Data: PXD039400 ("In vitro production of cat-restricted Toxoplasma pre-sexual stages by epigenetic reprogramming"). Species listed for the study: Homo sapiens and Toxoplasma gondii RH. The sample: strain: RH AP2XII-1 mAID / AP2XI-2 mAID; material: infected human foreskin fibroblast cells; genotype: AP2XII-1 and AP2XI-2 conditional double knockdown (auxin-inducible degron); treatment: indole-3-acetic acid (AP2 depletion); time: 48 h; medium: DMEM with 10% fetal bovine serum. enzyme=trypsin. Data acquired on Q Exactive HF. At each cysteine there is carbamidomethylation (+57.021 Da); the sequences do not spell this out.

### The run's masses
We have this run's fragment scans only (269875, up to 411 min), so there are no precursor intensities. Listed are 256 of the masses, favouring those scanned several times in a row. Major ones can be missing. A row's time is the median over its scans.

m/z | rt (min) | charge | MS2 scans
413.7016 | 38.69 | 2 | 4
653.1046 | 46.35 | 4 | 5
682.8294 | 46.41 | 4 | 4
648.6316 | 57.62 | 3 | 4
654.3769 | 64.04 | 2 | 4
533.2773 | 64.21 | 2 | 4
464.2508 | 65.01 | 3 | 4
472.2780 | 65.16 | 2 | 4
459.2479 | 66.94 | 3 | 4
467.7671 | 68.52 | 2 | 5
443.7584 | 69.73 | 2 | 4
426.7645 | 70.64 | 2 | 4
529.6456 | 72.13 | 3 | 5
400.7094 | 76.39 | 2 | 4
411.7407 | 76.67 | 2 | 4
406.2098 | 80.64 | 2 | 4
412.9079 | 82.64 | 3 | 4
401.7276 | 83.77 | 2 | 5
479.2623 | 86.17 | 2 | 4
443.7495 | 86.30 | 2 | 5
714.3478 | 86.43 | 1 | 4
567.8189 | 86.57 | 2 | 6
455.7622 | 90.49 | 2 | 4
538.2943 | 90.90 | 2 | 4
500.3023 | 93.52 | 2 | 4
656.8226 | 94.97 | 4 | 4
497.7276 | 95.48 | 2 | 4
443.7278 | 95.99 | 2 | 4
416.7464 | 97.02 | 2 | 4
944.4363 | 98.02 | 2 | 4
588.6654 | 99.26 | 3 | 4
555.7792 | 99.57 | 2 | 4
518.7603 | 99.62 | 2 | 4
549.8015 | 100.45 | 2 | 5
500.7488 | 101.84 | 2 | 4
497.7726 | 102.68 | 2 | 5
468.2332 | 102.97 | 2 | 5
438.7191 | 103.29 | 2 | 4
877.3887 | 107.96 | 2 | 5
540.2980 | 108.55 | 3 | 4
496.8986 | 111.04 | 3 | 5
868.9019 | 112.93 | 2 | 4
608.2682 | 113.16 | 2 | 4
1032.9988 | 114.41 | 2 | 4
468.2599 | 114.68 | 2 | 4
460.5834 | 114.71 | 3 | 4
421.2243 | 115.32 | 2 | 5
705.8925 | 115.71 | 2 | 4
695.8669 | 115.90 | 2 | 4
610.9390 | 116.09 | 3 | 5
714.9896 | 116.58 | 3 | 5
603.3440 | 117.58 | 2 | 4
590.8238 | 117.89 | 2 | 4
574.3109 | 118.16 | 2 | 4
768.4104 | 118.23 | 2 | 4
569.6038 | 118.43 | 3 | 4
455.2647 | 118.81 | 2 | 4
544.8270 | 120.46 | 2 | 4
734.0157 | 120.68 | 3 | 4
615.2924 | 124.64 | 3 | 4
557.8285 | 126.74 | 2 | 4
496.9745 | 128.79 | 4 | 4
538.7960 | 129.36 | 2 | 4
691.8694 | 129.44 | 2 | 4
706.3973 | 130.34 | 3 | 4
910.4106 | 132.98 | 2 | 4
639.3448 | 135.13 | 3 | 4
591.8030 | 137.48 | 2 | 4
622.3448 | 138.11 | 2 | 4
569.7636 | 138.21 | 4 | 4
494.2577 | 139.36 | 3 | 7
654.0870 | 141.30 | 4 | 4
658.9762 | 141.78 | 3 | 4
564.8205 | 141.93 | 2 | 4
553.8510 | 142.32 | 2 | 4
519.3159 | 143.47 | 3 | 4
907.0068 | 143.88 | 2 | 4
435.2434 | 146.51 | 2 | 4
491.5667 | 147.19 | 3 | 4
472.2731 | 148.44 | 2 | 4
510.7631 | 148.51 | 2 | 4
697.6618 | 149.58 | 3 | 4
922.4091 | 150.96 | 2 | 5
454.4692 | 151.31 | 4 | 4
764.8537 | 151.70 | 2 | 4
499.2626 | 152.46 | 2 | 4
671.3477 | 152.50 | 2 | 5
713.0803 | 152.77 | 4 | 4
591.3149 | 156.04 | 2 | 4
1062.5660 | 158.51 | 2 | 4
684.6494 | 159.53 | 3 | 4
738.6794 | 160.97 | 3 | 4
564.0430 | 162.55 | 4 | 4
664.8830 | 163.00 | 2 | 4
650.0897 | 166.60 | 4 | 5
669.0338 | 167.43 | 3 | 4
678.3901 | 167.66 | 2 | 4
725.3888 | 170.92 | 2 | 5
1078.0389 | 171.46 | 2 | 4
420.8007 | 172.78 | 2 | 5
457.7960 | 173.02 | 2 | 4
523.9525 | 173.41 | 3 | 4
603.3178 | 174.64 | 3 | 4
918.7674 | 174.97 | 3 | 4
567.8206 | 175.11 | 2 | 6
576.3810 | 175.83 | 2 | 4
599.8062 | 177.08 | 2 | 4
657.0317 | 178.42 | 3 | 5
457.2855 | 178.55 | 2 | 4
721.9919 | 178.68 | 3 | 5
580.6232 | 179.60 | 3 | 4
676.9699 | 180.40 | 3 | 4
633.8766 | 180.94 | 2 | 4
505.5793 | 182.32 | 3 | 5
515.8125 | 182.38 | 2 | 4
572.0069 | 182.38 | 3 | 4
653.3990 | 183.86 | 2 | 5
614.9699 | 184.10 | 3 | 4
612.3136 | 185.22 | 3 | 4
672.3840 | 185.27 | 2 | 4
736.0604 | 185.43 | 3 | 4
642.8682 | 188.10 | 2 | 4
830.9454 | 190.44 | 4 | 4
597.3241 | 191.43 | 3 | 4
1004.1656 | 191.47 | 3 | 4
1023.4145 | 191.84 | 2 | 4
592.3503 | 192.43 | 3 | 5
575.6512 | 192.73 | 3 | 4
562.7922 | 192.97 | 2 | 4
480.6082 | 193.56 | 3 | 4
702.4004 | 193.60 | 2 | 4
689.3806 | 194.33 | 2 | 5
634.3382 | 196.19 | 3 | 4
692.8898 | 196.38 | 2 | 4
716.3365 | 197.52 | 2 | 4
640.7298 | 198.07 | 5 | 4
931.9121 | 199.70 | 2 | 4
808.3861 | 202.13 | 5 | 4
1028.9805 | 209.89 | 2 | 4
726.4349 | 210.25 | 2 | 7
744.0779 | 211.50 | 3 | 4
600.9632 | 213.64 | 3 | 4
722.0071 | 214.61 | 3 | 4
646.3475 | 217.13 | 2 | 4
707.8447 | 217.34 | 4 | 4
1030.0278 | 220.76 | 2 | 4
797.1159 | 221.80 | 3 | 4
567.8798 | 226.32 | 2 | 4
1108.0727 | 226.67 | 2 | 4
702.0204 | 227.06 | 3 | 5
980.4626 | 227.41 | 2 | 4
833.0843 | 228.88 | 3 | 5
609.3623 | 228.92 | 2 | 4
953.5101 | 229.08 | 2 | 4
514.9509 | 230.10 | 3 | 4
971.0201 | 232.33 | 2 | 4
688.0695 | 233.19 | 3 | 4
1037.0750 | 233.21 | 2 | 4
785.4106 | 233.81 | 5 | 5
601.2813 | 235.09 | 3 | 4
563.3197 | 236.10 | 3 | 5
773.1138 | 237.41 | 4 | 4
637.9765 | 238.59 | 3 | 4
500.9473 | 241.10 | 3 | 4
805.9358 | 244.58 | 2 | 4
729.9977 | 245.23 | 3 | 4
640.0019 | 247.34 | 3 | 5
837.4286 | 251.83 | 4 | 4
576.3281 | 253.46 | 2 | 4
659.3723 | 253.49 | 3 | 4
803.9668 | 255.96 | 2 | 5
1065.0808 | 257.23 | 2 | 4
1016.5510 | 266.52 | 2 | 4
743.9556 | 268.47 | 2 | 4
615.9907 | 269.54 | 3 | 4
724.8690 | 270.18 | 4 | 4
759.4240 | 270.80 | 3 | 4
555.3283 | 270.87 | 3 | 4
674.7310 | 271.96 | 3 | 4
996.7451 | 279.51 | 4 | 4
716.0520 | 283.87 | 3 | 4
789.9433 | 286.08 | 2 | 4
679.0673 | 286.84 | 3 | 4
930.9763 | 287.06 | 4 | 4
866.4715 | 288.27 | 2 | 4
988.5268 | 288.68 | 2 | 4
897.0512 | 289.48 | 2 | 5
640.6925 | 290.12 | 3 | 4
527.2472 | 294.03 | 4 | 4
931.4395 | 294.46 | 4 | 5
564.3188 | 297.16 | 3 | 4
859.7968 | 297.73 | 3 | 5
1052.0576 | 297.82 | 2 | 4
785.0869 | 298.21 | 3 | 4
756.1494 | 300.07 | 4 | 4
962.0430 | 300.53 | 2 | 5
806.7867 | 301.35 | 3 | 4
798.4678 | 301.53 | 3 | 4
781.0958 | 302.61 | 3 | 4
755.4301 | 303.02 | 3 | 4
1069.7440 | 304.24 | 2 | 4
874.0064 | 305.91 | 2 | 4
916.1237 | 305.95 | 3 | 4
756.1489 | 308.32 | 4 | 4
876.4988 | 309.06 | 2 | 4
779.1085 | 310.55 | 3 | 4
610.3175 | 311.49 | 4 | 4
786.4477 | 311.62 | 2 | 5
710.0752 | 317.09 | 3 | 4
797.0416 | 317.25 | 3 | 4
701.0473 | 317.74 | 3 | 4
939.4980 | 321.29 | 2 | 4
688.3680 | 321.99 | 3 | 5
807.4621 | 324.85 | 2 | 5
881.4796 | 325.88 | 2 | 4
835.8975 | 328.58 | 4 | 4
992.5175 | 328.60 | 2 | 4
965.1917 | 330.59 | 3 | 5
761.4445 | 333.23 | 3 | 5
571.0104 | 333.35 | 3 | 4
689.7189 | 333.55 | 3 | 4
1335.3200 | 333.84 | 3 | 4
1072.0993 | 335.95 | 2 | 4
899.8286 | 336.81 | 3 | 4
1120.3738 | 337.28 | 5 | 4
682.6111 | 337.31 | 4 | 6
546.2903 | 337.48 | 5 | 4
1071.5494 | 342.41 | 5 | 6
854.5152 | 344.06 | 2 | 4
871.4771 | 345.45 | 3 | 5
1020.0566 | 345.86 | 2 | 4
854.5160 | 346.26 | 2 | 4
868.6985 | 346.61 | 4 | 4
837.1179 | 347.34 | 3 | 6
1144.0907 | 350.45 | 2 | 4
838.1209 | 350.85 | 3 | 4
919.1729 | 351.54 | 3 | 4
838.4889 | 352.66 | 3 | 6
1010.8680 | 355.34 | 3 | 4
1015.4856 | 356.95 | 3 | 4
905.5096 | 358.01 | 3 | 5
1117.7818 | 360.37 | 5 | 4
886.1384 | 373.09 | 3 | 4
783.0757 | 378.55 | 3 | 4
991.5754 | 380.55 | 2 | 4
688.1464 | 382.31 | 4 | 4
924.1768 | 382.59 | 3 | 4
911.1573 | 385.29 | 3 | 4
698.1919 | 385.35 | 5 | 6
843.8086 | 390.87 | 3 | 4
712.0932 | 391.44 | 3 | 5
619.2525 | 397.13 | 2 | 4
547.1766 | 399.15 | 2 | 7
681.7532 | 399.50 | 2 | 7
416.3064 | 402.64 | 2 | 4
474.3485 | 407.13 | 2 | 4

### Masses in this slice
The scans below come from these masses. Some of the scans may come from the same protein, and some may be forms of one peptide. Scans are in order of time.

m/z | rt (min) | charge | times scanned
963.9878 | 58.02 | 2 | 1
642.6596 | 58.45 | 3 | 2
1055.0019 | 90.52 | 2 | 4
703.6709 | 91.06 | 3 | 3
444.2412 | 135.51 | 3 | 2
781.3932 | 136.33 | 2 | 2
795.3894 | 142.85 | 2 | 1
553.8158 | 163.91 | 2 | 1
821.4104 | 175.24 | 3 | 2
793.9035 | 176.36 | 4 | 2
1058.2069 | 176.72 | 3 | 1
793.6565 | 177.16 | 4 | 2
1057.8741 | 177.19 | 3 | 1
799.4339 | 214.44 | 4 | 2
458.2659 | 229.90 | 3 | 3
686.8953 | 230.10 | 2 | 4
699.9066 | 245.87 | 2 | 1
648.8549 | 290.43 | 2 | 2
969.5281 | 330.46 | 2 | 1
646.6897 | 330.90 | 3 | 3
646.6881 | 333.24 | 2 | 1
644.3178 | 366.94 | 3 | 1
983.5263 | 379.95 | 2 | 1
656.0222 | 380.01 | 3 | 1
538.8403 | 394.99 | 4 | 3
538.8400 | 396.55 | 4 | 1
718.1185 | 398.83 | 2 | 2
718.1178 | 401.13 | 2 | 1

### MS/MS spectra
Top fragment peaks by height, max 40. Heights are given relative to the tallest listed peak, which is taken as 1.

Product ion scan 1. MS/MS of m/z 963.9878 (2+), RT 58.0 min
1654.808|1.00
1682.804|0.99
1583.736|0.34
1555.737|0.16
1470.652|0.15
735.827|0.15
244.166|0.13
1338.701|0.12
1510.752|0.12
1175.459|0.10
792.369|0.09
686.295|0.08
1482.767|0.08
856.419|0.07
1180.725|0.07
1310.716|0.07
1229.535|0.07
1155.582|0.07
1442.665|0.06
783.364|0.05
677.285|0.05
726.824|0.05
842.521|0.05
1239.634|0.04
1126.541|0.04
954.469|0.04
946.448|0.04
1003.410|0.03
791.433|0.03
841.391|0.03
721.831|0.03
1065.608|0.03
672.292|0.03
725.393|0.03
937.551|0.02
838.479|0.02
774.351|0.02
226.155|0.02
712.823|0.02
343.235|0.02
Proposed sequence: GDGDSGEQSEGRPVVLVPK at M+1 (prob. 90%)
Source protein: cAMP-dependent protein kinase (TGRH88_021190, Q1JSD9, Toxoplasma gondii)
Matched peaks:
226.155,y2-H2O
244.166,y2
343.235,y3
677.285,b14-H2O(2+)
686.295,b14(2+)
726.824,b15-H2O(2+)
735.827,b15(2+)
783.364,b16-H2O(2+)
791.433,y15(2+)
792.369,b16(2+)
954.469,p-H2O(2+)
1175.459,b12
1470.652,b15
1555.737,a16
1583.736,b16
1654.808,a17
1682.804,b17

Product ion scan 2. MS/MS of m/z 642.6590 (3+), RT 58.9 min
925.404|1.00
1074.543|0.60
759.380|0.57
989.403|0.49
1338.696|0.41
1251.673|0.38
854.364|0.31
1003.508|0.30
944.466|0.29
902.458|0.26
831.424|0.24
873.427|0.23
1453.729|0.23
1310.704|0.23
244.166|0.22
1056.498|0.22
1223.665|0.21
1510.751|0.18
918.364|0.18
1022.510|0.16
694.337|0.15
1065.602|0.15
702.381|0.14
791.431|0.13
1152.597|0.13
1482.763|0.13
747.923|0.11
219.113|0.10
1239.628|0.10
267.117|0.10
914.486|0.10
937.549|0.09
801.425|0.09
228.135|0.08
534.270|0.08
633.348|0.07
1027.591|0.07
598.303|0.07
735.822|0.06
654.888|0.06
Proposed sequence: GDGDSGEQSEGRPVVLVPK (prob. 90%)
Source protein: cAMP-dependent protein kinase (TGRH88_021190, Q1JSD9, Toxoplasma gondii)
Matched peaks:
244.166,y2
654.888,y12(2+)
735.822,b15(2+)
747.923,y14(2+)
791.431,y15(2+)
Apparently also in the isolation window: LNLANPQAGMQK (2+), giving b2 228.135, y5 534.270, y7 759.380, y8 873.427, y9 944.466

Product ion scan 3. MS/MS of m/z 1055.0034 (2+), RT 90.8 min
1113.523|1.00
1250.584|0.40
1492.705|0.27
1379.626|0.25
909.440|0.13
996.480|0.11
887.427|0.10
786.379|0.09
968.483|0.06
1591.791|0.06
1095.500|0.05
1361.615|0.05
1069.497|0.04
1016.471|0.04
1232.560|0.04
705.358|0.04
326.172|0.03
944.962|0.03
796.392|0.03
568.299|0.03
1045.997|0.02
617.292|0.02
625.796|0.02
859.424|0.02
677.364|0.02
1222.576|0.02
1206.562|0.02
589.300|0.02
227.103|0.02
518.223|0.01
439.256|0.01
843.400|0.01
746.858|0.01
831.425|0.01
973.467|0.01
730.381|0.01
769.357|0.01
Proposed sequence: YGAPEVLEHPETPYTYSR (prob. 99%)
Source protein: cAMP-dependent protein kinase (TGRH88_021190, Q1JSD9, Toxoplasma gondii)
Matched peaks:
227.103,internal-PE
326.172,internal-PEV
439.256,internal-PEVL
518.223,b5
568.299,internal-PEVLE
589.300,a6
617.292,b6
625.796,y10(2+)
705.358,internal-PEVLEH
730.381,b7
746.858,y12(2+)
769.357,y6-NH3
786.379,y6
796.392,y13(2+)
831.425,a8
859.424,b8
887.427,y7
909.440,y15(2+)
944.962,y16(2+)
968.483,a9
973.467,y17(2+)
996.480,b9
1016.471,y8
1045.997,p-H2O(2+)
1113.523,y9
1222.576,b11
1232.560,y10-H2O
1250.584,y10
1361.615,y11-H2O
1379.626,y11
1492.705,y12
1591.791,y13

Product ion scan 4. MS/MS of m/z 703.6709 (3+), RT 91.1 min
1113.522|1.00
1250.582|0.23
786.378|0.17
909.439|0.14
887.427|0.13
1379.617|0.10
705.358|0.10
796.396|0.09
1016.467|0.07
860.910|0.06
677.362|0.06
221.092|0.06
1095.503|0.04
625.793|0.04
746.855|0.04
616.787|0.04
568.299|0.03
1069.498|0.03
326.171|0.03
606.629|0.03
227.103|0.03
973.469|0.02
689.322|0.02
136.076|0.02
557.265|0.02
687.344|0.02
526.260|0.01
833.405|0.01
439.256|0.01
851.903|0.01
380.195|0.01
The same neutral mass as scan 3, at another charge and at about the same time. The peaks in common include that scan's y9, y10, y10(2+), y11, y12(2+), y13(2+), y15(2+) and y17(2+).
Proposed sequence: YGAPEVLEHPETPYTYSR (prob. 99%)
Source protein: cAMP-dependent protein kinase (TGRH88_021190, Q1JSD9, Toxoplasma gondii)
Matched peaks:
136.076,Imm-Y
221.092,b2
227.103,internal-PE
326.171,internal-PEV
380.195,internal-LEH
439.256,internal-PEVL
526.260,y4
557.265,y9(2+)
568.299,internal-PEVLE
606.629,y15(3+)
616.787,y10-H2O(2+)
625.793,y10(2+)
689.322,y5
705.358,internal-PEVLEH
746.855,y12(2+)
786.378,y6
796.396,y13(2+)
851.903,y14-H2O(2+)
860.910,y14(2+)
887.427,y7
909.439,y15(2+)
973.469,y17(2+)
1016.467,y8
1095.503,y9-H2O
1113.522,y9
1250.582,y10
1379.617,y11

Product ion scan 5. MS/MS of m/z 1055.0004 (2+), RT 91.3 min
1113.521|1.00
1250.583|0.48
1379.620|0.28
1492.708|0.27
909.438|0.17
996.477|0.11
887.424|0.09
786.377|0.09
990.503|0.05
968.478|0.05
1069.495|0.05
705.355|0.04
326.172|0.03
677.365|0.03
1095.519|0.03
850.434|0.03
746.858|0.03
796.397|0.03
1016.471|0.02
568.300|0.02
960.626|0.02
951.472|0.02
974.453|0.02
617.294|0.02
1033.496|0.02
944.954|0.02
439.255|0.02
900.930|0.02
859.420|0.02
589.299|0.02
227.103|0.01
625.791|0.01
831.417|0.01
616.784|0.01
The same neutral mass as scan 4, in a different charge state and at about the same time. The peaks in common include scan 4's y8, y9, y10, y10(2+), y11, y12(2+), y13(2+) and y15(2+).
Proposed sequence: YGAPEVLEHPETPYTYSR (prob. 99%)
Source protein: cAMP-dependent protein kinase (TGRH88_021190, Q1JSD9, Toxoplasma gondii)
Matched peaks:
227.103,internal-PE
326.172,internal-PEV
439.255,internal-PEVL
568.300,internal-PEVLE
589.299,a6
616.784,y10-H2O(2+)
617.294,b6
625.791,y10(2+)
705.355,internal-PEVLEH
746.858,y12(2+)
786.377,y6
796.397,y13(2+)
859.420,b8
887.424,y7
900.930,y15-NH3(2+)
909.438,y15(2+)
944.954,y16(2+)
968.478,a9
996.477,b9
1016.471,y8
1095.519,y9-H2O
1113.521,y9
1250.583,y10
1379.620,y11
1492.708,y12

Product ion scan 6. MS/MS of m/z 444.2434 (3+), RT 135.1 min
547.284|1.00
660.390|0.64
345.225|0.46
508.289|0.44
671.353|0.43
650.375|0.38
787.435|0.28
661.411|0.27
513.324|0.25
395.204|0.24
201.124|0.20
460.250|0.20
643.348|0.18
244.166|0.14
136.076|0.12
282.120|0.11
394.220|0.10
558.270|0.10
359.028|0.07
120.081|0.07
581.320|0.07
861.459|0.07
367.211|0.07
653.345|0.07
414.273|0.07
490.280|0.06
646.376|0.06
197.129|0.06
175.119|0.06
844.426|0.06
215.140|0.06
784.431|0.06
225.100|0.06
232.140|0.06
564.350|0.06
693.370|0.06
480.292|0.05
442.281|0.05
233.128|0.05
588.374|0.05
Proposed sequence: SHGLLYLSDLGR (prob. 99%)
Source protein: cAMP-dependent protein kinase (TGRH88_021190, Q1JSD9, Toxoplasma gondii)
Matched peaks:
136.076,Imm-Y
175.119,y1
201.124,internal-LS
225.100,b2
232.140,y2
282.120,b3
345.225,y3
367.211,a4
395.204,b4
460.250,y4
480.292,a5
490.280,b5-H2O
508.289,b5
547.284,y5
643.348,y6-NH3
653.345,b6-H2O
671.353,b6
784.431,b7

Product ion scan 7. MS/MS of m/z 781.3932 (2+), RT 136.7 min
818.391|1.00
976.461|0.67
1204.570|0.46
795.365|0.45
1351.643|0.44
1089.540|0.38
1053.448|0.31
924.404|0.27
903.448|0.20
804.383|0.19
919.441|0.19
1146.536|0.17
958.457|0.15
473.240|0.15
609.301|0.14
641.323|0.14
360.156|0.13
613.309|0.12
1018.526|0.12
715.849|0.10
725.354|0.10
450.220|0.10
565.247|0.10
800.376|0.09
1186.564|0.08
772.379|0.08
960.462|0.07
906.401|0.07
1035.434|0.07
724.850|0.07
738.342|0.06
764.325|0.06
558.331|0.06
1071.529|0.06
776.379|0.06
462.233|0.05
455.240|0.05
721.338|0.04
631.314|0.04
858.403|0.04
Proposed sequence: LPFDLGTPGVDSSEK (prob. 99%)
Source protein: cAMP-dependent protein kinase (TGRH88_021190, Q1JSD9, Toxoplasma gondii)
Matched peaks:
360.156,internal-PFD
450.220,y4
473.240,b4
565.247,y5
631.314,internal-PFDLGT
715.849,y14-H2O(2+)
721.338,y7
724.850,y14(2+)
725.354,y14(2+) isotope
800.376,y8-H2O
818.391,y8
919.441,y9
958.457,y10-H2O
976.461,y10
1071.529,y11-H2O
1089.540,y11
1186.564,y12-H2O
1204.570,y12
1351.643,y13

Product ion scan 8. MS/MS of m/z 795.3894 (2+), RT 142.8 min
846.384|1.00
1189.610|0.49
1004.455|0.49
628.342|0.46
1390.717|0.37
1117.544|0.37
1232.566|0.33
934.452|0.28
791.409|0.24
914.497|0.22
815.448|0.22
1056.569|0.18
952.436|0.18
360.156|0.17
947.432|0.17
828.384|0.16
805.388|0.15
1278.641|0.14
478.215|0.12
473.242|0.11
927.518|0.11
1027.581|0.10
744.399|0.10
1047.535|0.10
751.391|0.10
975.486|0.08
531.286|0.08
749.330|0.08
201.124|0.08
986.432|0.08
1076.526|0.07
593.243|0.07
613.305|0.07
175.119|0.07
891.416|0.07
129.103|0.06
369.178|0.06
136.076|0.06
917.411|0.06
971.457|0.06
Proposed sequence: LPFDLGTPGVDSS[Formyl]EK (prob. 45%) or LPFDLGTPGVDS[Formyl]SEK (prob. 45%)
Source protein: cAMP-dependent protein kinase (TGRH88_021190, Q1JSD9, Toxoplasma gondii)
Matched peaks (first sequence):
129.103,y1-H2O
360.156,internal-PFD
369.178,internal-PGVD
473.242,b4
478.215,y4
593.243,y5
744.399,b7
749.330,y7
828.384,y8-H2O
846.384,y8
947.432,y9
1004.455,y10
1117.544,y11
1232.566,y12

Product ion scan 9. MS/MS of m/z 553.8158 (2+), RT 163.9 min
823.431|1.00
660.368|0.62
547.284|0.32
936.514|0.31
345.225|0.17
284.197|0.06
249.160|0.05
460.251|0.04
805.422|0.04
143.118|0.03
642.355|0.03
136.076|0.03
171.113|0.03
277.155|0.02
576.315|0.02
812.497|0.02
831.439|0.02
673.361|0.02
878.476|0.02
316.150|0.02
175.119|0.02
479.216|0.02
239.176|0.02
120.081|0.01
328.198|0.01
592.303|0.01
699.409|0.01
Compared with scan 6, the neutral mass is about 224.09 Da lighter. Recurring here: that scan's y1, y3, y4 and y5. Shifted by that mass: scan 6's b4 to 171.113 (b2 here), b5 to 284.197 (b3 here).
Proposed sequence: GLLYLSDLGR (prob. 99%)
Source protein: cAMP-dependent protein kinase (TGRH88_021190, Q1JSD9, Toxoplasma gondii)
Matched peaks:
136.076,Imm-Y
143.118,a2
171.113,b2
175.119,y1
249.160,internal-LY-CO
277.155,internal-LY
284.197,b3
316.150,internal-LSD
328.198,y3-NH3
345.225,y3
460.251,y4
479.216,internal-YLSD
547.284,y5
642.355,y6-H2O
660.368,y6
805.422,y7-H2O
823.431,y7
936.514,y8

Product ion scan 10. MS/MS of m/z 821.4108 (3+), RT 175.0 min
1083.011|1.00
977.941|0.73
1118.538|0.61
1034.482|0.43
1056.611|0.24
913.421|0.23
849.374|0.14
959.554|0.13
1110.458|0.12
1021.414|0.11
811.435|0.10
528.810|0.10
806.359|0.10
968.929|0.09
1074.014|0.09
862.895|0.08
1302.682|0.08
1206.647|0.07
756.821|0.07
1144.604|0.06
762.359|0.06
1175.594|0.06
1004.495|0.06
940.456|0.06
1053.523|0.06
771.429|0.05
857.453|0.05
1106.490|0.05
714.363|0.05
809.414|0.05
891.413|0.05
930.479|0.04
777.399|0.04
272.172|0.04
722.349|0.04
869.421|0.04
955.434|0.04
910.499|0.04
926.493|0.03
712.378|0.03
Proposed sequence: LLAPIETLVYRGDGDSGEQSEGR (prob. 90%)
Source protein: cAMP-dependent protein kinase (TGRH88_021190, Q1JSD9, Toxoplasma gondii)
Matched peaks:
756.821,y14(2+)
806.359,y15(2+)
849.374,y8
862.895,y16(2+)
913.421,y17(2+)
968.929,y18-H2O(2+)
977.941,y18(2+)
1021.414,y10
1034.482,y19(2+)
1074.014,y20-H2O(2+)
1083.011,y20(2+)
1118.538,y21(2+)

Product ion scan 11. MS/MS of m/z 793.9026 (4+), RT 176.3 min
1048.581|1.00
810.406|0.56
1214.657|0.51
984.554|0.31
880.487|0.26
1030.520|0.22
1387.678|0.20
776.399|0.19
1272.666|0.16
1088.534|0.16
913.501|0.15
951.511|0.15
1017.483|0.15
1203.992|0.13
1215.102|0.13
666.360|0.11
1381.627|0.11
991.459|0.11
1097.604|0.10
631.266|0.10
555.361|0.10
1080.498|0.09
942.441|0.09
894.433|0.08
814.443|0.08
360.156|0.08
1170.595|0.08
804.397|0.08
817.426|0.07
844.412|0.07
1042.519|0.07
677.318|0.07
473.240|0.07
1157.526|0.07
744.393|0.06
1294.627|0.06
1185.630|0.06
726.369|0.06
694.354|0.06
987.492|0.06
Proposed sequence: LPFDLGTPGVDSSEKLEN[Deamidated]SHPATLYQTVR (prob. 90%)
Source protein: cAMP-dependent protein kinase (TGRH88_021190, Q1JSD9, Toxoplasma gondii)
Matched peaks:
360.156,internal-PFD
473.240,b4
666.360,y5
694.354,y12(2+)
726.369,b7-H2O
744.393,b7
810.406,y22(3+)
880.487,y7
942.441,b18-NH3(2+)
951.511,y8
987.492,y17(2+)
1048.581,y9
1088.534,y19(2+)
1185.630,y10
1215.102,y22(2+)
1272.666,y11
1387.678,y12

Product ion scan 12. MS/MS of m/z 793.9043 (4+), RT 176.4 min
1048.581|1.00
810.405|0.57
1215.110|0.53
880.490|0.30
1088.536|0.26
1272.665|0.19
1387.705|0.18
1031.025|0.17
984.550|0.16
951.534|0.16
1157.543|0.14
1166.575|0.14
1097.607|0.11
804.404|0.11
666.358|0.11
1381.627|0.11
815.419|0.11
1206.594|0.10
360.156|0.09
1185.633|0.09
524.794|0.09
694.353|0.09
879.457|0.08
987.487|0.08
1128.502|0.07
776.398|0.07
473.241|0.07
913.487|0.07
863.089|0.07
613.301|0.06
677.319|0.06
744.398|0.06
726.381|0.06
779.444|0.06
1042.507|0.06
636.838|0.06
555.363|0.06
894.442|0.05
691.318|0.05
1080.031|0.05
The same precursor as scan 11 and at about the same time. Recurring here: scan 11's y10, y11, y12, y12(2+), y17(2+), y19(2+), y22(2+) and y22(3+).
Proposed sequence: LPFDLGTPGVDSSEKLEN[Deamidated]SHPATLYQTVR (prob. 99%)
Source protein: cAMP-dependent protein kinase (TGRH88_021190, Q1JSD9, Toxoplasma gondii)
Matched peaks:
360.156,internal-PFD
473.241,b4
524.794,y9(2+)
636.838,y11(2+)
666.358,y5
694.353,y12(2+)
726.381,b7-H2O
744.398,b7
779.444,y6
810.405,y22(3+)
815.419,y14(2+)
863.089,y24(3+)
879.457,y15(2+)
880.490,y7
951.534,y8
987.487,y17(2+)
1031.025,y18(2+)
1048.581,y9
1080.031,y19-NH3(2+)
1088.536,y19(2+)
1166.575,y21(2+)
1185.633,y10
1206.594,y22-NH3(2+)
1215.110,y22(2+)
1272.665,y11
1387.705,y12

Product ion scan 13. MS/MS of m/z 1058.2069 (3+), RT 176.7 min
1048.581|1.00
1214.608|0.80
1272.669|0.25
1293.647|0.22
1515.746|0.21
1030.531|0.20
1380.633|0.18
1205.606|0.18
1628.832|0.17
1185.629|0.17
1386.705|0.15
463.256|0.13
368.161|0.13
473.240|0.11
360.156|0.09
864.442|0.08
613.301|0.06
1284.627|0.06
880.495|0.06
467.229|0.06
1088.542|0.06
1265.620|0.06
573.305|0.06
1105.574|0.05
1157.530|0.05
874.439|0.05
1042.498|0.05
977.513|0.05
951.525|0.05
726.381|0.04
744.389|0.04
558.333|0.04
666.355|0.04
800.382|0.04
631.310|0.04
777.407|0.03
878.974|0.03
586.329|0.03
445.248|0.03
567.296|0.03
Proposed sequence: LPFDLGTPGVDSSEKLENSHPATLYQTVR at M+1 (prob. 99%)
Source protein: cAMP-dependent protein kinase (TGRH88_021190, Q1JSD9, Toxoplasma gondii)
Matched peaks:
360.156,internal-PFD
445.248,a4
473.240,b4
586.329,b5
631.310,internal-PFDLGT
666.355,y5
726.381,b7-H2O
744.389,b7
878.974,y15(2+)
880.495,y7
951.525,y8
1030.531,y18(2+)
1048.581,y9
1185.629,y10
1205.606,y22-H2O(2+)
1214.608,y22(2+)
1272.669,y11
1284.627,y24-H2O(2+)
1293.647,y24(2+)
1386.705,y12
1515.746,y13
1628.832,y14

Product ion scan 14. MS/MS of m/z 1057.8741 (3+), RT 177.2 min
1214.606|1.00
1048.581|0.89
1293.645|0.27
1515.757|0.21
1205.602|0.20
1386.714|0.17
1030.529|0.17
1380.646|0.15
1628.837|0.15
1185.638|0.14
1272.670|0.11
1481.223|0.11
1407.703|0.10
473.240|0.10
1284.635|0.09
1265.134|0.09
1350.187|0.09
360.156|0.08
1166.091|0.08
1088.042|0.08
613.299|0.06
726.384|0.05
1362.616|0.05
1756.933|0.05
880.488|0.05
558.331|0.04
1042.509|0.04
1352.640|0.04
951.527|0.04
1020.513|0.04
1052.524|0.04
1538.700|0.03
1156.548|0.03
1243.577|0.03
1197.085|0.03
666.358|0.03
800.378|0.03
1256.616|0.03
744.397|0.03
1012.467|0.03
Against scan 11, the neutral mass is about 0.98 Da lighter. Shared peaks include that scan's b4, b7, y5, y7, y8, y9, y10 and y11. Shifted by that mass, divided by the ion's charge: that scan's y12 to 1386.714, y19(2+) to 1088.042, y22(2+) to 1214.606.
Proposed sequence: LPFDLGTPGVDSSEKLENSHPATLYQTVR (prob. 99%)
Source protein: cAMP-dependent protein kinase (TGRH88_021190, Q1JSD9, Toxoplasma gondii)
Matched peaks:
360.156,internal-PFD
473.240,b4
666.358,y5
726.384,b7-H2O
744.397,b7
880.488,y7
951.527,y8
1030.529,y18(2+)
1048.581,y9
1088.042,y19(2+)
1166.091,y21(2+)
1185.638,y10
1197.085,b23(2+)
1205.602,y22-H2O(2+)
1214.606,y22(2+)
1256.616,y23-NH3(2+)
1265.134,y23(2+)
1272.670,y11
1284.635,y24-H2O(2+)
1293.645,y24(2+)
1350.187,y25(2+)
1386.714,y12
1407.703,y26(2+)
1481.223,y27(2+)
1515.757,y13
1628.837,y14
1756.933,y15

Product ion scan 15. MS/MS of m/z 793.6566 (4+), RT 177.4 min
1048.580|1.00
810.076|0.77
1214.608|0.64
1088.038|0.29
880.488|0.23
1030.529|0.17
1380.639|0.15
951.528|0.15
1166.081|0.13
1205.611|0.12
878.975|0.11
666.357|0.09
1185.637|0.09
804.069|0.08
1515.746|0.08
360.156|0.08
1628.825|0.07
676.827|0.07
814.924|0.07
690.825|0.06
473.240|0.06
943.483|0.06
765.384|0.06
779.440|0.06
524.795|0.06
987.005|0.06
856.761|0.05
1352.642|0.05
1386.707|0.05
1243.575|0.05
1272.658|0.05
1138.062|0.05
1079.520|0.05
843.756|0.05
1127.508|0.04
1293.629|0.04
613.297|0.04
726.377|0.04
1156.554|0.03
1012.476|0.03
Same neutral mass as scan 14, in a different charge state and at about the same time. The peaks in common include scan 14's y12, y13, y14, y18(2+), y19(2+), y21(2+), y22(2+) and y24(2+).
Proposed sequence: LPFDLGTPGVDSSEKLENSHPATLYQTVR (prob. 99%)
Source protein: cAMP-dependent protein kinase (TGRH88_021190, Q1JSD9, Toxoplasma gondii)
Matched peaks:
360.156,internal-PFD
473.240,b4
524.795,y9(2+)
666.357,y5
726.377,b7-H2O
765.384,y28(4+)
779.440,y6
810.076,y22(3+)
814.924,y14(2+)
843.756,y23(3+)
878.975,y15(2+)
880.488,y7
943.483,y16(2+)
951.528,y8
987.005,y17(2+)
1030.529,y18(2+)
1048.580,y9
1079.520,y19-NH3(2+)
1088.038,y19(2+)
1138.062,b22-NH3(2+)
1166.081,y21(2+)
1185.637,y10
1205.611,y22-H2O(2+)
1214.608,y22(2+)
1272.658,y11
1293.629,y24(2+)
1386.707,y12
1515.746,y13
1628.825,y14

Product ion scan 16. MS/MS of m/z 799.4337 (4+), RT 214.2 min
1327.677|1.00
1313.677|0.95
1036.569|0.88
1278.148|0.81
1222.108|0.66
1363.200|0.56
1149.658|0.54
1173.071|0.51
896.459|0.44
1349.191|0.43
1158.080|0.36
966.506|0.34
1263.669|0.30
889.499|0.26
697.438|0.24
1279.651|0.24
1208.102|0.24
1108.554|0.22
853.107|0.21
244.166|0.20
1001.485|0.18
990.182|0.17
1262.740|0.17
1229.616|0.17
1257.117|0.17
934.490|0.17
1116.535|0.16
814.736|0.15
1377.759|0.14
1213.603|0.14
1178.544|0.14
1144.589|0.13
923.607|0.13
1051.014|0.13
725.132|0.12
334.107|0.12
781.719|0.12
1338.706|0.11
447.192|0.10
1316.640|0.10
Proposed sequence: LLAPIETLVYRGDGDSGEQSEGRPVVLVPK (prob. 60%)
Source protein: cAMP-dependent protein kinase (TGRH88_021190, Q1JSD9, Toxoplasma gondii), if the peptide is right
Matched peaks:
244.166,y2
725.132,y27(4+)
896.459,y25(3+)
966.506,y27(3+)
990.182,y28(3+)
1213.603,b23-H2O(2+)
1279.651,y24(2+)
Apparently also in the isolation window: M[Oxidation]ADLLFDSNLTLVK (2+), giving b3 334.107, b4 447.192, y8 889.499, y9 1036.569, y10 1149.658, y11 1262.740, y12 1377.759

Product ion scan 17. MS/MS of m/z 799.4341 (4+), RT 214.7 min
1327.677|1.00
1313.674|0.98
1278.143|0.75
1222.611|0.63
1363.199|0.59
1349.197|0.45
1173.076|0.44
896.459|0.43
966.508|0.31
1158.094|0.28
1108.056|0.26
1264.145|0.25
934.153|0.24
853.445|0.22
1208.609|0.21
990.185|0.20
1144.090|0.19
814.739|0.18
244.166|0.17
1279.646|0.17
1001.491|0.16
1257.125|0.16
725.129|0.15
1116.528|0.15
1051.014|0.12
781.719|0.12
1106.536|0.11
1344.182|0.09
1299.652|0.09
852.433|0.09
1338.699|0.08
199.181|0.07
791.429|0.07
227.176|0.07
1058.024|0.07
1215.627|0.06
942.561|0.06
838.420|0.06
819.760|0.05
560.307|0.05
Proposed sequence: LLAPIETLVYRGDGDSGEQSEGRPVVLVPK (prob. 90%)
Source protein: cAMP-dependent protein kinase (TGRH88_021190, Q1JSD9, Toxoplasma gondii)
Matched peaks:
199.181,a2
227.176,b2
244.166,y2
725.129,y27(4+)
791.429,y15(2+)
819.760,y23(3+)
853.445,y24(3+)
896.459,y25(3+)
934.153,y26(3+)
966.508,y27(3+)
990.185,y28(3+)
1222.611,b23(2+)
1279.646,y24(2+)
1344.182,y25(2+)

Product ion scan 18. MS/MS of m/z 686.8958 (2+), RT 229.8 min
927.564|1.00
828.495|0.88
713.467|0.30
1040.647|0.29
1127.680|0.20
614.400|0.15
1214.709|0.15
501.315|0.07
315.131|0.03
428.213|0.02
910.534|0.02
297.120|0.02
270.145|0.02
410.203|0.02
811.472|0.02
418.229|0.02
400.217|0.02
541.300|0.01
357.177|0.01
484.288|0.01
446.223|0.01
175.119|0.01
Proposed sequence: ASSSLVDVINVLR (prob. 99%)
Source protein: cAMP-dependent protein kinase (TGRH88_021190, Q1JSD9, Toxoplasma gondii)
Matched peaks:
175.119,y1
315.131,b4-H2O
418.229,a5
428.213,b5-H2O
446.223,b5
484.288,y4-NH3
501.315,y4
614.400,y5
713.467,y6
811.472,y7-NH3
828.495,y7
910.534,y8-NH3
927.564,y8
1040.647,y9
1127.680,y10
1214.709,y11

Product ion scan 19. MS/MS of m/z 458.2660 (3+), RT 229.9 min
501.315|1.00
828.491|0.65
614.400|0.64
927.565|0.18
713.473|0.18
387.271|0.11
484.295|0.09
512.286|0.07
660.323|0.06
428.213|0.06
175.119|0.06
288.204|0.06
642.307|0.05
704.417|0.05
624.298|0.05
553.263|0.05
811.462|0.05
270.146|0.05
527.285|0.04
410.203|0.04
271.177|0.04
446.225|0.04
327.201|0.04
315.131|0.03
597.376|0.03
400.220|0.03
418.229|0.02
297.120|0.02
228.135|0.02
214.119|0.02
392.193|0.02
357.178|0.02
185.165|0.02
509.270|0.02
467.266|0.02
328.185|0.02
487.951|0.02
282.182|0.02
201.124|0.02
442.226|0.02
The same neutral mass as scan 18, in a different charge state and at about the same time. Recurring here: scan 18's b5, y1, y4, y5, y6, y7 and y8.
Proposed sequence: ASSSLVDVINVLR (prob. 99%)
Source protein: cAMP-dependent protein kinase (TGRH88_021190, Q1JSD9, Toxoplasma gondii)
Matched peaks:
175.119,y1
201.124,internal-SL
214.119,internal-NV
228.135,internal-IN
271.177,y2-NH3
288.204,y2
315.131,b4-H2O
327.201,internal-VIN
328.185,internal-LVD
387.271,y3
418.229,a5
428.213,b5-H2O
446.225,b5
484.295,y4-NH3
501.315,y4
527.285,b6-H2O
597.376,y5-NH3
614.400,y5
642.307,b7-H2O
660.323,b7
713.473,y6
811.462,y7-NH3
828.491,y7
927.565,y8

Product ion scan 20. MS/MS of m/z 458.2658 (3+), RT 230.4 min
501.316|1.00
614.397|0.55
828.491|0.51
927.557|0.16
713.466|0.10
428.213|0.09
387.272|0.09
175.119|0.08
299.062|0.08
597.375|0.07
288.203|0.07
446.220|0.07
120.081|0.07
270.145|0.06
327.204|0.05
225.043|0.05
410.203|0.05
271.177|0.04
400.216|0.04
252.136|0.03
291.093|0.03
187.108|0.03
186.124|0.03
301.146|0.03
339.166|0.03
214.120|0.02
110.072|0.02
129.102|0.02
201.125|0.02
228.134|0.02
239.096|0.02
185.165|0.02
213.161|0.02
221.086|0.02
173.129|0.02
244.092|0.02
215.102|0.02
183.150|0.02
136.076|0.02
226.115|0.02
Same precursor as scan 19. Recurring here: that scan's y1, y2, y3, y4, y5, y6, y7 and y8.
Proposed sequence: ASSSLVDVINVLR (prob. 99%)
Source protein: cAMP-dependent protein kinase (TGRH88_021190, Q1JSD9, Toxoplasma gondii)
Matched peaks:
173.129,internal-SL-CO
175.119,y1
185.165,internal-LV-CO
186.124,internal-NV-CO
187.108,internal-VD-CO
201.125,internal-SL
213.161,internal-LV
214.120,internal-NV
215.102,internal-VD
228.134,internal-IN
271.177,y2-NH3
288.203,y2
327.204,internal-VIN
387.272,y3
428.213,b5-H2O
446.220,b5
501.316,y4
597.375,y5-NH3
614.397,y5
713.466,y6
828.491,y7
927.557,y8

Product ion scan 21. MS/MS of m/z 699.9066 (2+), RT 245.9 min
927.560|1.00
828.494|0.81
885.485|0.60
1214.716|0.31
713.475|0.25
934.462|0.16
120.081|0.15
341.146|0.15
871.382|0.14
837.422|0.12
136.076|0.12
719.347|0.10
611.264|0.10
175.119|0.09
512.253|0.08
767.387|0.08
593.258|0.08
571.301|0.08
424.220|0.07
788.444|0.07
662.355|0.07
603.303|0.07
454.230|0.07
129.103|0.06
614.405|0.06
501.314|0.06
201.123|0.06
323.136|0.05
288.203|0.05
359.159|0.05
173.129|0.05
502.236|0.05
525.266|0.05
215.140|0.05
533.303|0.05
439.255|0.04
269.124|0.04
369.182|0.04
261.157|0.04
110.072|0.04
Relative to scan 18, this peptide measures about 26.02 Da heavier. Recurring here: that scan's y1, y4, y5, y6, y7, y8 and y11.
Proposed sequence: [Delta:H(2)C(2)]-ASSSLVDVINVLR (prob. 85%)
Source protein: cAMP-dependent protein kinase (TGRH88_021190, Q1JSD9, Toxoplasma gondii)
Matched peaks:
173.129,internal-SL-CO
175.119,y1
201.123,internal-SL
288.203,y2
341.146,b4-H2O
359.159,b4
454.230,b5-H2O
501.314,y4
571.301,b6
614.405,y5
713.475,y6
767.387,b8-H2O
828.494,y7
927.560,y8
1214.716,y11

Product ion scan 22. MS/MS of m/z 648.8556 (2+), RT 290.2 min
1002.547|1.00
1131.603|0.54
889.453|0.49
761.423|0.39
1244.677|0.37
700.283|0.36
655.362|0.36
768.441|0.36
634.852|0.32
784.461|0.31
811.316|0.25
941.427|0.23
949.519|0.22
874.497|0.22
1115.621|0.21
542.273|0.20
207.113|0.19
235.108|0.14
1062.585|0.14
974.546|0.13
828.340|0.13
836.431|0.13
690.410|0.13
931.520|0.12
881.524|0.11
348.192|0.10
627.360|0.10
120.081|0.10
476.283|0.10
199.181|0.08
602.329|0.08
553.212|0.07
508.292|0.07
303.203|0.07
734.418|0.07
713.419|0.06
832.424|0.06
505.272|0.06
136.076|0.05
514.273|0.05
Proposed sequence: SFLLFSHGLLY (prob. 99%)
Source protein: cAMP-dependent protein kinase (TGRH88_021190, Q1JSD9, Toxoplasma gondii)
Matched peaks:
120.081,Imm-F
136.076,Imm-Y
207.113,a2
235.108,b2
348.192,b3
602.329,y5
832.424,b7
836.431,y7
889.453,b8
931.520,y8-H2O
949.519,y8
974.546,a9
1002.547,b9
1062.585,y9
1115.621,b10

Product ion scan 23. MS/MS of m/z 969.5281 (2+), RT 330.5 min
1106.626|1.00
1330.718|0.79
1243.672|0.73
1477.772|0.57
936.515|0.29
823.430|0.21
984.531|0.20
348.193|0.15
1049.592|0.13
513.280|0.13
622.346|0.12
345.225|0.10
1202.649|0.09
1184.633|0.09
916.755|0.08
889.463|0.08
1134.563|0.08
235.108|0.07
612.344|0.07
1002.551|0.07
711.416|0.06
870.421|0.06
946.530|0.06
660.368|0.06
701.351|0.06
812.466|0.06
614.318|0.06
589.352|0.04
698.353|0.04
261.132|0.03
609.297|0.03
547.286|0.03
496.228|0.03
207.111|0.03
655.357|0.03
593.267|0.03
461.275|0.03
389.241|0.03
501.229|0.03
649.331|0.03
Against scan 6, this peptide measures about 607.33 Da heavier. Recurring here: scan 6's y3 and y5. Moved by the same mass: that scan's b3 to 889.463 (b8 here), b4 to 1002.551 (b9 here).
Proposed sequence: SFLLFSHGLLYLSDLGR (prob. 99%)
Source protein: cAMP-dependent protein kinase (TGRH88_021190, Q1JSD9, Toxoplasma gondii)
Matched peaks:
207.111,a2
235.108,b2
345.225,y3
348.193,b3
461.275,b4
547.286,y5
622.346,y11(2+)
660.368,y6
823.430,y7
889.463,b8
936.515,y8
984.531,b9-H2O
1002.551,b9
1049.592,y9
1106.626,y10
1243.672,y11
1330.718,y12
1477.772,y13

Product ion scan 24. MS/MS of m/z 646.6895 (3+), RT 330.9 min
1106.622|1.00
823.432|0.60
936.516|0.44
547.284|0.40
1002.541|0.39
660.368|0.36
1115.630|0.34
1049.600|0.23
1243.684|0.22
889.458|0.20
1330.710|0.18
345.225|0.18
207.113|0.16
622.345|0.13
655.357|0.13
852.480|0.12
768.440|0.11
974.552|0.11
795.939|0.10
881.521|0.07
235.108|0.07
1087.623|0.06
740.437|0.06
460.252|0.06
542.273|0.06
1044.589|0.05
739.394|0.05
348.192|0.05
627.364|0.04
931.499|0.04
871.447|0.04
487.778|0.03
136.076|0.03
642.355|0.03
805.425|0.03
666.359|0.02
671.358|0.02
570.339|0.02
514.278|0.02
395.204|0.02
The same neutral mass as scan 23, at another charge and at about the same time. The peaks in common include that scan's y6, y7, y8, y9, y10, y11, y11(2+) and y12.
Proposed sequence: SFLLFSHGLLYLSDLGR (prob. 99%)
Source protein: cAMP-dependent protein kinase (TGRH88_021190, Q1JSD9, Toxoplasma gondii)
Matched peaks:
136.076,Imm-Y
207.113,a2
235.108,b2
345.225,y3
348.192,b3
395.204,internal-SHGL
460.252,y4
547.284,y5
622.345,y11(2+)
642.355,y6-H2O
660.368,y6
739.394,y13(2+)
795.939,y14(2+)
805.425,y7-H2O
823.432,y7
852.480,y15(2+)
871.447,b8-H2O
889.458,b8
936.516,y8
974.552,a9
1002.541,b9
1049.600,y9
1106.622,y10
1115.630,b10
1243.684,y11
1330.710,y12

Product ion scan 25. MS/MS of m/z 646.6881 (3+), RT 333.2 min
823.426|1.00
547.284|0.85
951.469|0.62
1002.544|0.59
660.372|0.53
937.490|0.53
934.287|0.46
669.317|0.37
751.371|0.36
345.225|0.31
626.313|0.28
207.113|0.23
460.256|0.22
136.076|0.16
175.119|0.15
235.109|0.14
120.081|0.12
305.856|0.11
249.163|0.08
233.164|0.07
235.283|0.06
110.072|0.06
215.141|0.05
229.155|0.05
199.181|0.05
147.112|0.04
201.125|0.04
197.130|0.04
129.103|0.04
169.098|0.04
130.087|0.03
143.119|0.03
Same neutral mass as scan 23, at another charge, but 3 min later. Shared peaks include scan 23's b2, b9, y3, y5, y6 and y7.
Proposed sequence: SFLLFSHGLLYLSDLGR (prob. 99%)
Source protein: cAMP-dependent protein kinase (TGRH88_021190, Q1JSD9, Toxoplasma gondii)
Matched peaks:
110.072,Imm-H
120.081,Imm-F
136.076,Imm-Y
175.119,y1
201.125,internal-LS
207.113,a2
235.109,b2
345.225,y3
460.256,y4
547.284,y5
660.372,y6
823.426,y7
1002.544,b9

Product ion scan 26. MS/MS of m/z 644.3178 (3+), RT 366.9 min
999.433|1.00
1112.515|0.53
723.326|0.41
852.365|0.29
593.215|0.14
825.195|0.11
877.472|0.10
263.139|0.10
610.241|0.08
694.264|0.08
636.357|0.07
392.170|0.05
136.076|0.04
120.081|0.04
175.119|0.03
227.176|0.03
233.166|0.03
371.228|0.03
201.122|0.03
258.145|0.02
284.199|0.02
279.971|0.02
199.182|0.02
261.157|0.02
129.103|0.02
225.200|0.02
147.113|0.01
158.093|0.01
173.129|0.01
Proposed sequence: DGYSLGIILFELW[Dioxidation]CGR (prob. 40%)
Source protein: cAMP-dependent protein kinase (TGRH88_021190, Q1JSD9, Toxoplasma gondii), if the peptide is right
Matched peaks:
120.081,Imm-F
136.076,Imm-Y
158.093,y1-NH3
173.129,internal-SL-CO
175.119,y1
199.182,internal-II-CO
201.122,internal-SL
227.176,internal-II
233.166,internal-LF-CO
258.145,internal-SLG
261.157,internal-LF
284.199,internal-LGI
371.228,internal-SLGI
392.170,y3
593.215,y4-NH3
610.241,y4
723.326,y5
852.365,y6
999.433,y7
1112.515,y8

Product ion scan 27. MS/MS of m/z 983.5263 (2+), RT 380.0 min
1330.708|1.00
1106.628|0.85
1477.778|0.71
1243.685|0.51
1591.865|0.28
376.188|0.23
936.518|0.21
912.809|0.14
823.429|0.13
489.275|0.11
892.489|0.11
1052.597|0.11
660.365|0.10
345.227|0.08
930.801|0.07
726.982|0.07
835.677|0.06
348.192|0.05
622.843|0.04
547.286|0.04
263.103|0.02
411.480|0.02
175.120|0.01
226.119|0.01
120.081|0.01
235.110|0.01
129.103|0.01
Compared with scan 24, this peptide measures about 27.99 Da heavier. Shared peaks include scan 24's y3, y5, y6, y7, y8, y10, y11 and y12. Shifted by that mass: that scan's b2 to 263.103, b3 to 376.188.
Proposed sequence: [Formyl]-SFLLFSHGLLYLSDLGR (prob. 60%) or S[Formyl]FLLFSHGLLYLSDLGR (prob. 25%)
Source protein: cAMP-dependent protein kinase (TGRH88_021190, Q1JSD9, Toxoplasma gondii)
Matched peaks (first sequence):
120.081,Imm-F
175.120,y1
235.110,a2
263.103,b2
345.227,y3
348.192,a3
376.188,b3
489.275,b4
547.286,y5
660.365,y6
823.429,y7
936.518,y8
1106.628,y10
1243.685,y11
1330.708,y12
1477.778,y13

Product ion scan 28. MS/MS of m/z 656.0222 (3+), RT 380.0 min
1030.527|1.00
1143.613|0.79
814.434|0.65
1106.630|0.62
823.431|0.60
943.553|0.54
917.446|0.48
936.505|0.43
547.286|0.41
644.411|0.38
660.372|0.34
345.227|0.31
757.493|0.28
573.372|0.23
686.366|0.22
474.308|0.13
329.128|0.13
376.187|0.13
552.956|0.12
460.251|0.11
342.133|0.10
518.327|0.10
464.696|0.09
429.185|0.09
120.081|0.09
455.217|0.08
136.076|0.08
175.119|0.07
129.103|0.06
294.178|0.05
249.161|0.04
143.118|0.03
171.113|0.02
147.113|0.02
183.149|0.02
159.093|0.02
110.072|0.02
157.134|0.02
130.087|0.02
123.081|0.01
Proposed sequence: [Formyl]-SFLLFSHGLLYLSDLGR (prob. 45%) or S[Formyl]FLLFSHGLLYLSDLGR (prob. 35%)
Source protein: cAMP-dependent protein kinase (TGRH88_021190, Q1JSD9, Toxoplasma gondii)
Matched peaks (first sequence):
110.072,Imm-H
120.081,Imm-F
136.076,Imm-Y
143.118,internal-GL-CO
171.113,internal-GL
175.119,y1
345.227,y3
376.187,b3
429.185,internal-FSHG
460.251,y4
547.286,y5
660.372,y6
823.431,y7
917.446,b8
936.505,y8
1030.527,b9
1106.630,y10
1143.613,b10

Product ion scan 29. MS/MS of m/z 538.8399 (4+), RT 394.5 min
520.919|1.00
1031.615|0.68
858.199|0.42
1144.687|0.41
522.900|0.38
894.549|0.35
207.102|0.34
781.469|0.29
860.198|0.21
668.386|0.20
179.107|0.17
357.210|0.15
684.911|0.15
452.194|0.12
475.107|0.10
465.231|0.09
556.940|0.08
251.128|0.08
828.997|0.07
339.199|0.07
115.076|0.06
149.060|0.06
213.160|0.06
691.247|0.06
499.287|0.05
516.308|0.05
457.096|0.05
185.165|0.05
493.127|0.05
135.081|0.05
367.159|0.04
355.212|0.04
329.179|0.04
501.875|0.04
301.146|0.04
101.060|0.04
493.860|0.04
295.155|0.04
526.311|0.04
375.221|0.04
Proposed sequence: IVLLGATVQLIHLLAALHTR (prob. 90%)
Source protein: cAMP-dependent protein kinase (TGRH88_021190, Q1JSD9, Toxoplasma gondii)
Matched peaks:
185.165,a2
213.160,b2
516.308,y9(2+)
526.311,y4
668.386,y6
684.911,y12-NH3(2+)
781.469,y7
828.997,y15(2+)
894.549,y8
1031.615,y9
1144.687,y10

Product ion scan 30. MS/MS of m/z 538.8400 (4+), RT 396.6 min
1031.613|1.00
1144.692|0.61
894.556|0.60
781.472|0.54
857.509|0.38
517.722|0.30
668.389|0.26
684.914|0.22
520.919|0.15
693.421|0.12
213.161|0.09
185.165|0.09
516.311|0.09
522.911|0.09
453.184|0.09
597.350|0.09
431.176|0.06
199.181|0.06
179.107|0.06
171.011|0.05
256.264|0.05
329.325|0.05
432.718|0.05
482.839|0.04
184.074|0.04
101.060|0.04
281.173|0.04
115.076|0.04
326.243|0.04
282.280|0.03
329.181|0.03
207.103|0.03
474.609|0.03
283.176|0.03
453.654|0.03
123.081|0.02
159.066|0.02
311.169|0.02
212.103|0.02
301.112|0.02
The same precursor as scan 29, but 2 min later. The peaks in common include scan 29's b2, y6, y7, y8, y9, y9(2+) and y10.
Proposed sequence: IVLLGATVQLIHLLAALHTR (prob. 99%)
Source protein: cAMP-dependent protein kinase (TGRH88_021190, Q1JSD9, Toxoplasma gondii)
Matched peaks:
185.165,a2
213.161,b2
326.243,b3
329.181,internal-TVQ
516.311,y9(2+)
597.350,y5
668.389,y6
684.914,y12-NH3(2+)
693.421,y12(2+)
781.472,y7
857.509,y16(2+)
894.556,y8
1031.613,y9
1144.692,y10

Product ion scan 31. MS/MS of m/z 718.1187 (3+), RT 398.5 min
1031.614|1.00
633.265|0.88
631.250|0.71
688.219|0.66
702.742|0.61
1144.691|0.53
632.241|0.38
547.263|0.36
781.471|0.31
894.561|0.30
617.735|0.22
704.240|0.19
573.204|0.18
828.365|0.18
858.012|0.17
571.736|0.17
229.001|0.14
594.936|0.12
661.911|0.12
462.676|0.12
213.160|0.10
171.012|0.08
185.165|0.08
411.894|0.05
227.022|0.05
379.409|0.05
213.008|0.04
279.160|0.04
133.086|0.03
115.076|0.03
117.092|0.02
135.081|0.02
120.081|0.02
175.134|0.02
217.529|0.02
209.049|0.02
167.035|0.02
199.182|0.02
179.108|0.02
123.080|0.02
Same neutral mass as scan 30, in a different charge state, but 2 min later. Recurring here: that scan's b2, y7, y8, y9 and y10.
Proposed sequence: IVLLGATVQLIHLLAALHTR (prob. 90%)
Source protein: cAMP-dependent protein kinase (TGRH88_021190, Q1JSD9, Toxoplasma gondii)
Matched peaks:
185.165,a2
213.160,b2
781.471,y7
894.561,y8
1031.614,y9
1144.691,y10

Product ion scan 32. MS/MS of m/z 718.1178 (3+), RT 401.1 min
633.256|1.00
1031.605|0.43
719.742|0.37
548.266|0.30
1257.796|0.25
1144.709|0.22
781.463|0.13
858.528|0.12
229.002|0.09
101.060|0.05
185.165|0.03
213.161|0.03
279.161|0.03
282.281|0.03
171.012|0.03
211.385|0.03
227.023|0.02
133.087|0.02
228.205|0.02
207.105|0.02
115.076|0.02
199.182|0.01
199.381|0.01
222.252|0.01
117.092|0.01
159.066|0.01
The same neutral mass as scan 30, at another charge, but 5 min later. Recurring here: that scan's b2, y7, y9 and y10.
Proposed sequence: IVLLGATVQLIHLLAALHTR (prob. 90%)
Source protein: cAMP-dependent protein kinase (TGRH88_021190, Q1JSD9, Toxoplasma gondii)
Matched peaks:
185.165,a2
213.161,b2
781.463,y7
1031.605,y9
1144.709,y10
1257.796,y11

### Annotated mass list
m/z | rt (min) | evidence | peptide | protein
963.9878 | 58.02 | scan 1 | GDGDSGEQSEGRPVVLVPK at M+1 | cAMP-dependent protein kinase (Q1JSD9)
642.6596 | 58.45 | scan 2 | GDGDSGEQSEGRPVVLVPK | cAMP-dependent protein kinase (Q1JSD9)
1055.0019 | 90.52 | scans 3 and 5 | YGAPEVLEHPETPYTYSR | cAMP-dependent protein kinase (Q1JSD9)
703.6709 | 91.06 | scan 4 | YGAPEVLEHPETPYTYSR | cAMP-dependent protein kinase (Q1JSD9)
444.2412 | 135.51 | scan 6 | SHGLLYLSDLGR | cAMP-dependent protein kinase (Q1JSD9)
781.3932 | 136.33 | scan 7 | LPFDLGTPGVDSSEK | cAMP-dependent protein kinase (Q1JSD9)
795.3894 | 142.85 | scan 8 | LPFDLGTPGVDSS[Formyl]EK (site uncertain) | cAMP-dependent protein kinase (Q1JSD9)
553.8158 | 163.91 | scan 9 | GLLYLSDLGR | cAMP-dependent protein kinase (Q1JSD9)
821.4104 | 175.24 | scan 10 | LLAPIETLVYRGDGDSGEQSEGR | cAMP-dependent protein kinase (Q1JSD9)
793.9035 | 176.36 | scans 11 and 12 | LPFDLGTPGVDSSEKLEN[Deamidated]SHPATLYQTVR | cAMP-dependent protein kinase (Q1JSD9)
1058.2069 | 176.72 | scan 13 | LPFDLGTPGVDSSEKLENSHPATLYQTVR at M+1 | cAMP-dependent protein kinase (Q1JSD9)
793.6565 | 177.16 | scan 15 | LPFDLGTPGVDSSEKLENSHPATLYQTVR | cAMP-dependent protein kinase (Q1JSD9)
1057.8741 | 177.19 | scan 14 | LPFDLGTPGVDSSEKLENSHPATLYQTVR | cAMP-dependent protein kinase (Q1JSD9)
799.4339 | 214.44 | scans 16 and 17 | LLAPIETLVYRGDGDSGEQSEGRPVVLVPK | cAMP-dependent protein kinase (Q1JSD9)
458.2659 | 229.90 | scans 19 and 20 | ASSSLVDVINVLR | cAMP-dependent protein kinase (Q1JSD9)
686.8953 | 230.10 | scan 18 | ASSSLVDVINVLR | cAMP-dependent protein kinase (Q1JSD9)
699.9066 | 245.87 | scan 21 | [Delta:H(2)C(2)]-ASSSLVDVINVLR | cAMP-dependent protein kinase (Q1JSD9)
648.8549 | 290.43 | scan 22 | SFLLFSHGLLY | cAMP-dependent protein kinase (Q1JSD9)
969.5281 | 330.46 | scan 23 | SFLLFSHGLLYLSDLGR | cAMP-dependent protein kinase (Q1JSD9)
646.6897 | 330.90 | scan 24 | SFLLFSHGLLYLSDLGR | cAMP-dependent protein kinase (Q1JSD9)
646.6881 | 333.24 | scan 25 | SFLLFSHGLLYLSDLGR | cAMP-dependent protein kinase (Q1JSD9)
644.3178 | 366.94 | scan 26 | DGYSLGIILFELW[Dioxidation]CGR (only a guess) | cAMP-dependent protein kinase (Q1JSD9), if the peptide is right
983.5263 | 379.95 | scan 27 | [Formyl]-SFLLFSHGLLYLSDLGR (site uncertain) | cAMP-dependent protein kinase (Q1JSD9)
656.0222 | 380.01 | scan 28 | [Formyl]-SFLLFSHGLLYLSDLGR (site uncertain) | cAMP-dependent protein kinase (Q1JSD9)
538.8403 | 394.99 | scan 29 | IVLLGATVQLIHLLAALHTR | cAMP-dependent protein kinase (Q1JSD9)
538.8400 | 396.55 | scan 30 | IVLLGATVQLIHLLAALHTR | cAMP-dependent protein kinase (Q1JSD9)
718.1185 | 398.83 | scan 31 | IVLLGATVQLIHLLAALHTR | cAMP-dependent protein kinase (Q1JSD9)
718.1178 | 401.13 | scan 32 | IVLLGATVQLIHLLAALHTR | cAMP-dependent protein kinase (Q1JSD9)

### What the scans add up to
- Scans 1, 2, 3, 4, 5, 6, 7, 8, 9, 10, 11, 12, 13, 14, 15, 17, 18, 19, 20, 21, 22, 23, 24, 25, 27, 28, 29, 30, 31 and 32: 12 peptides of cAMP-dependent protein kinase (TGRH88_021190, Q1JSD9, Toxoplasma gondii). These scans cover residues 326-368, 382-401, 412-428, 444-461 and 478-506 of its 571 residues. Scans 16 and 26 may belong here too.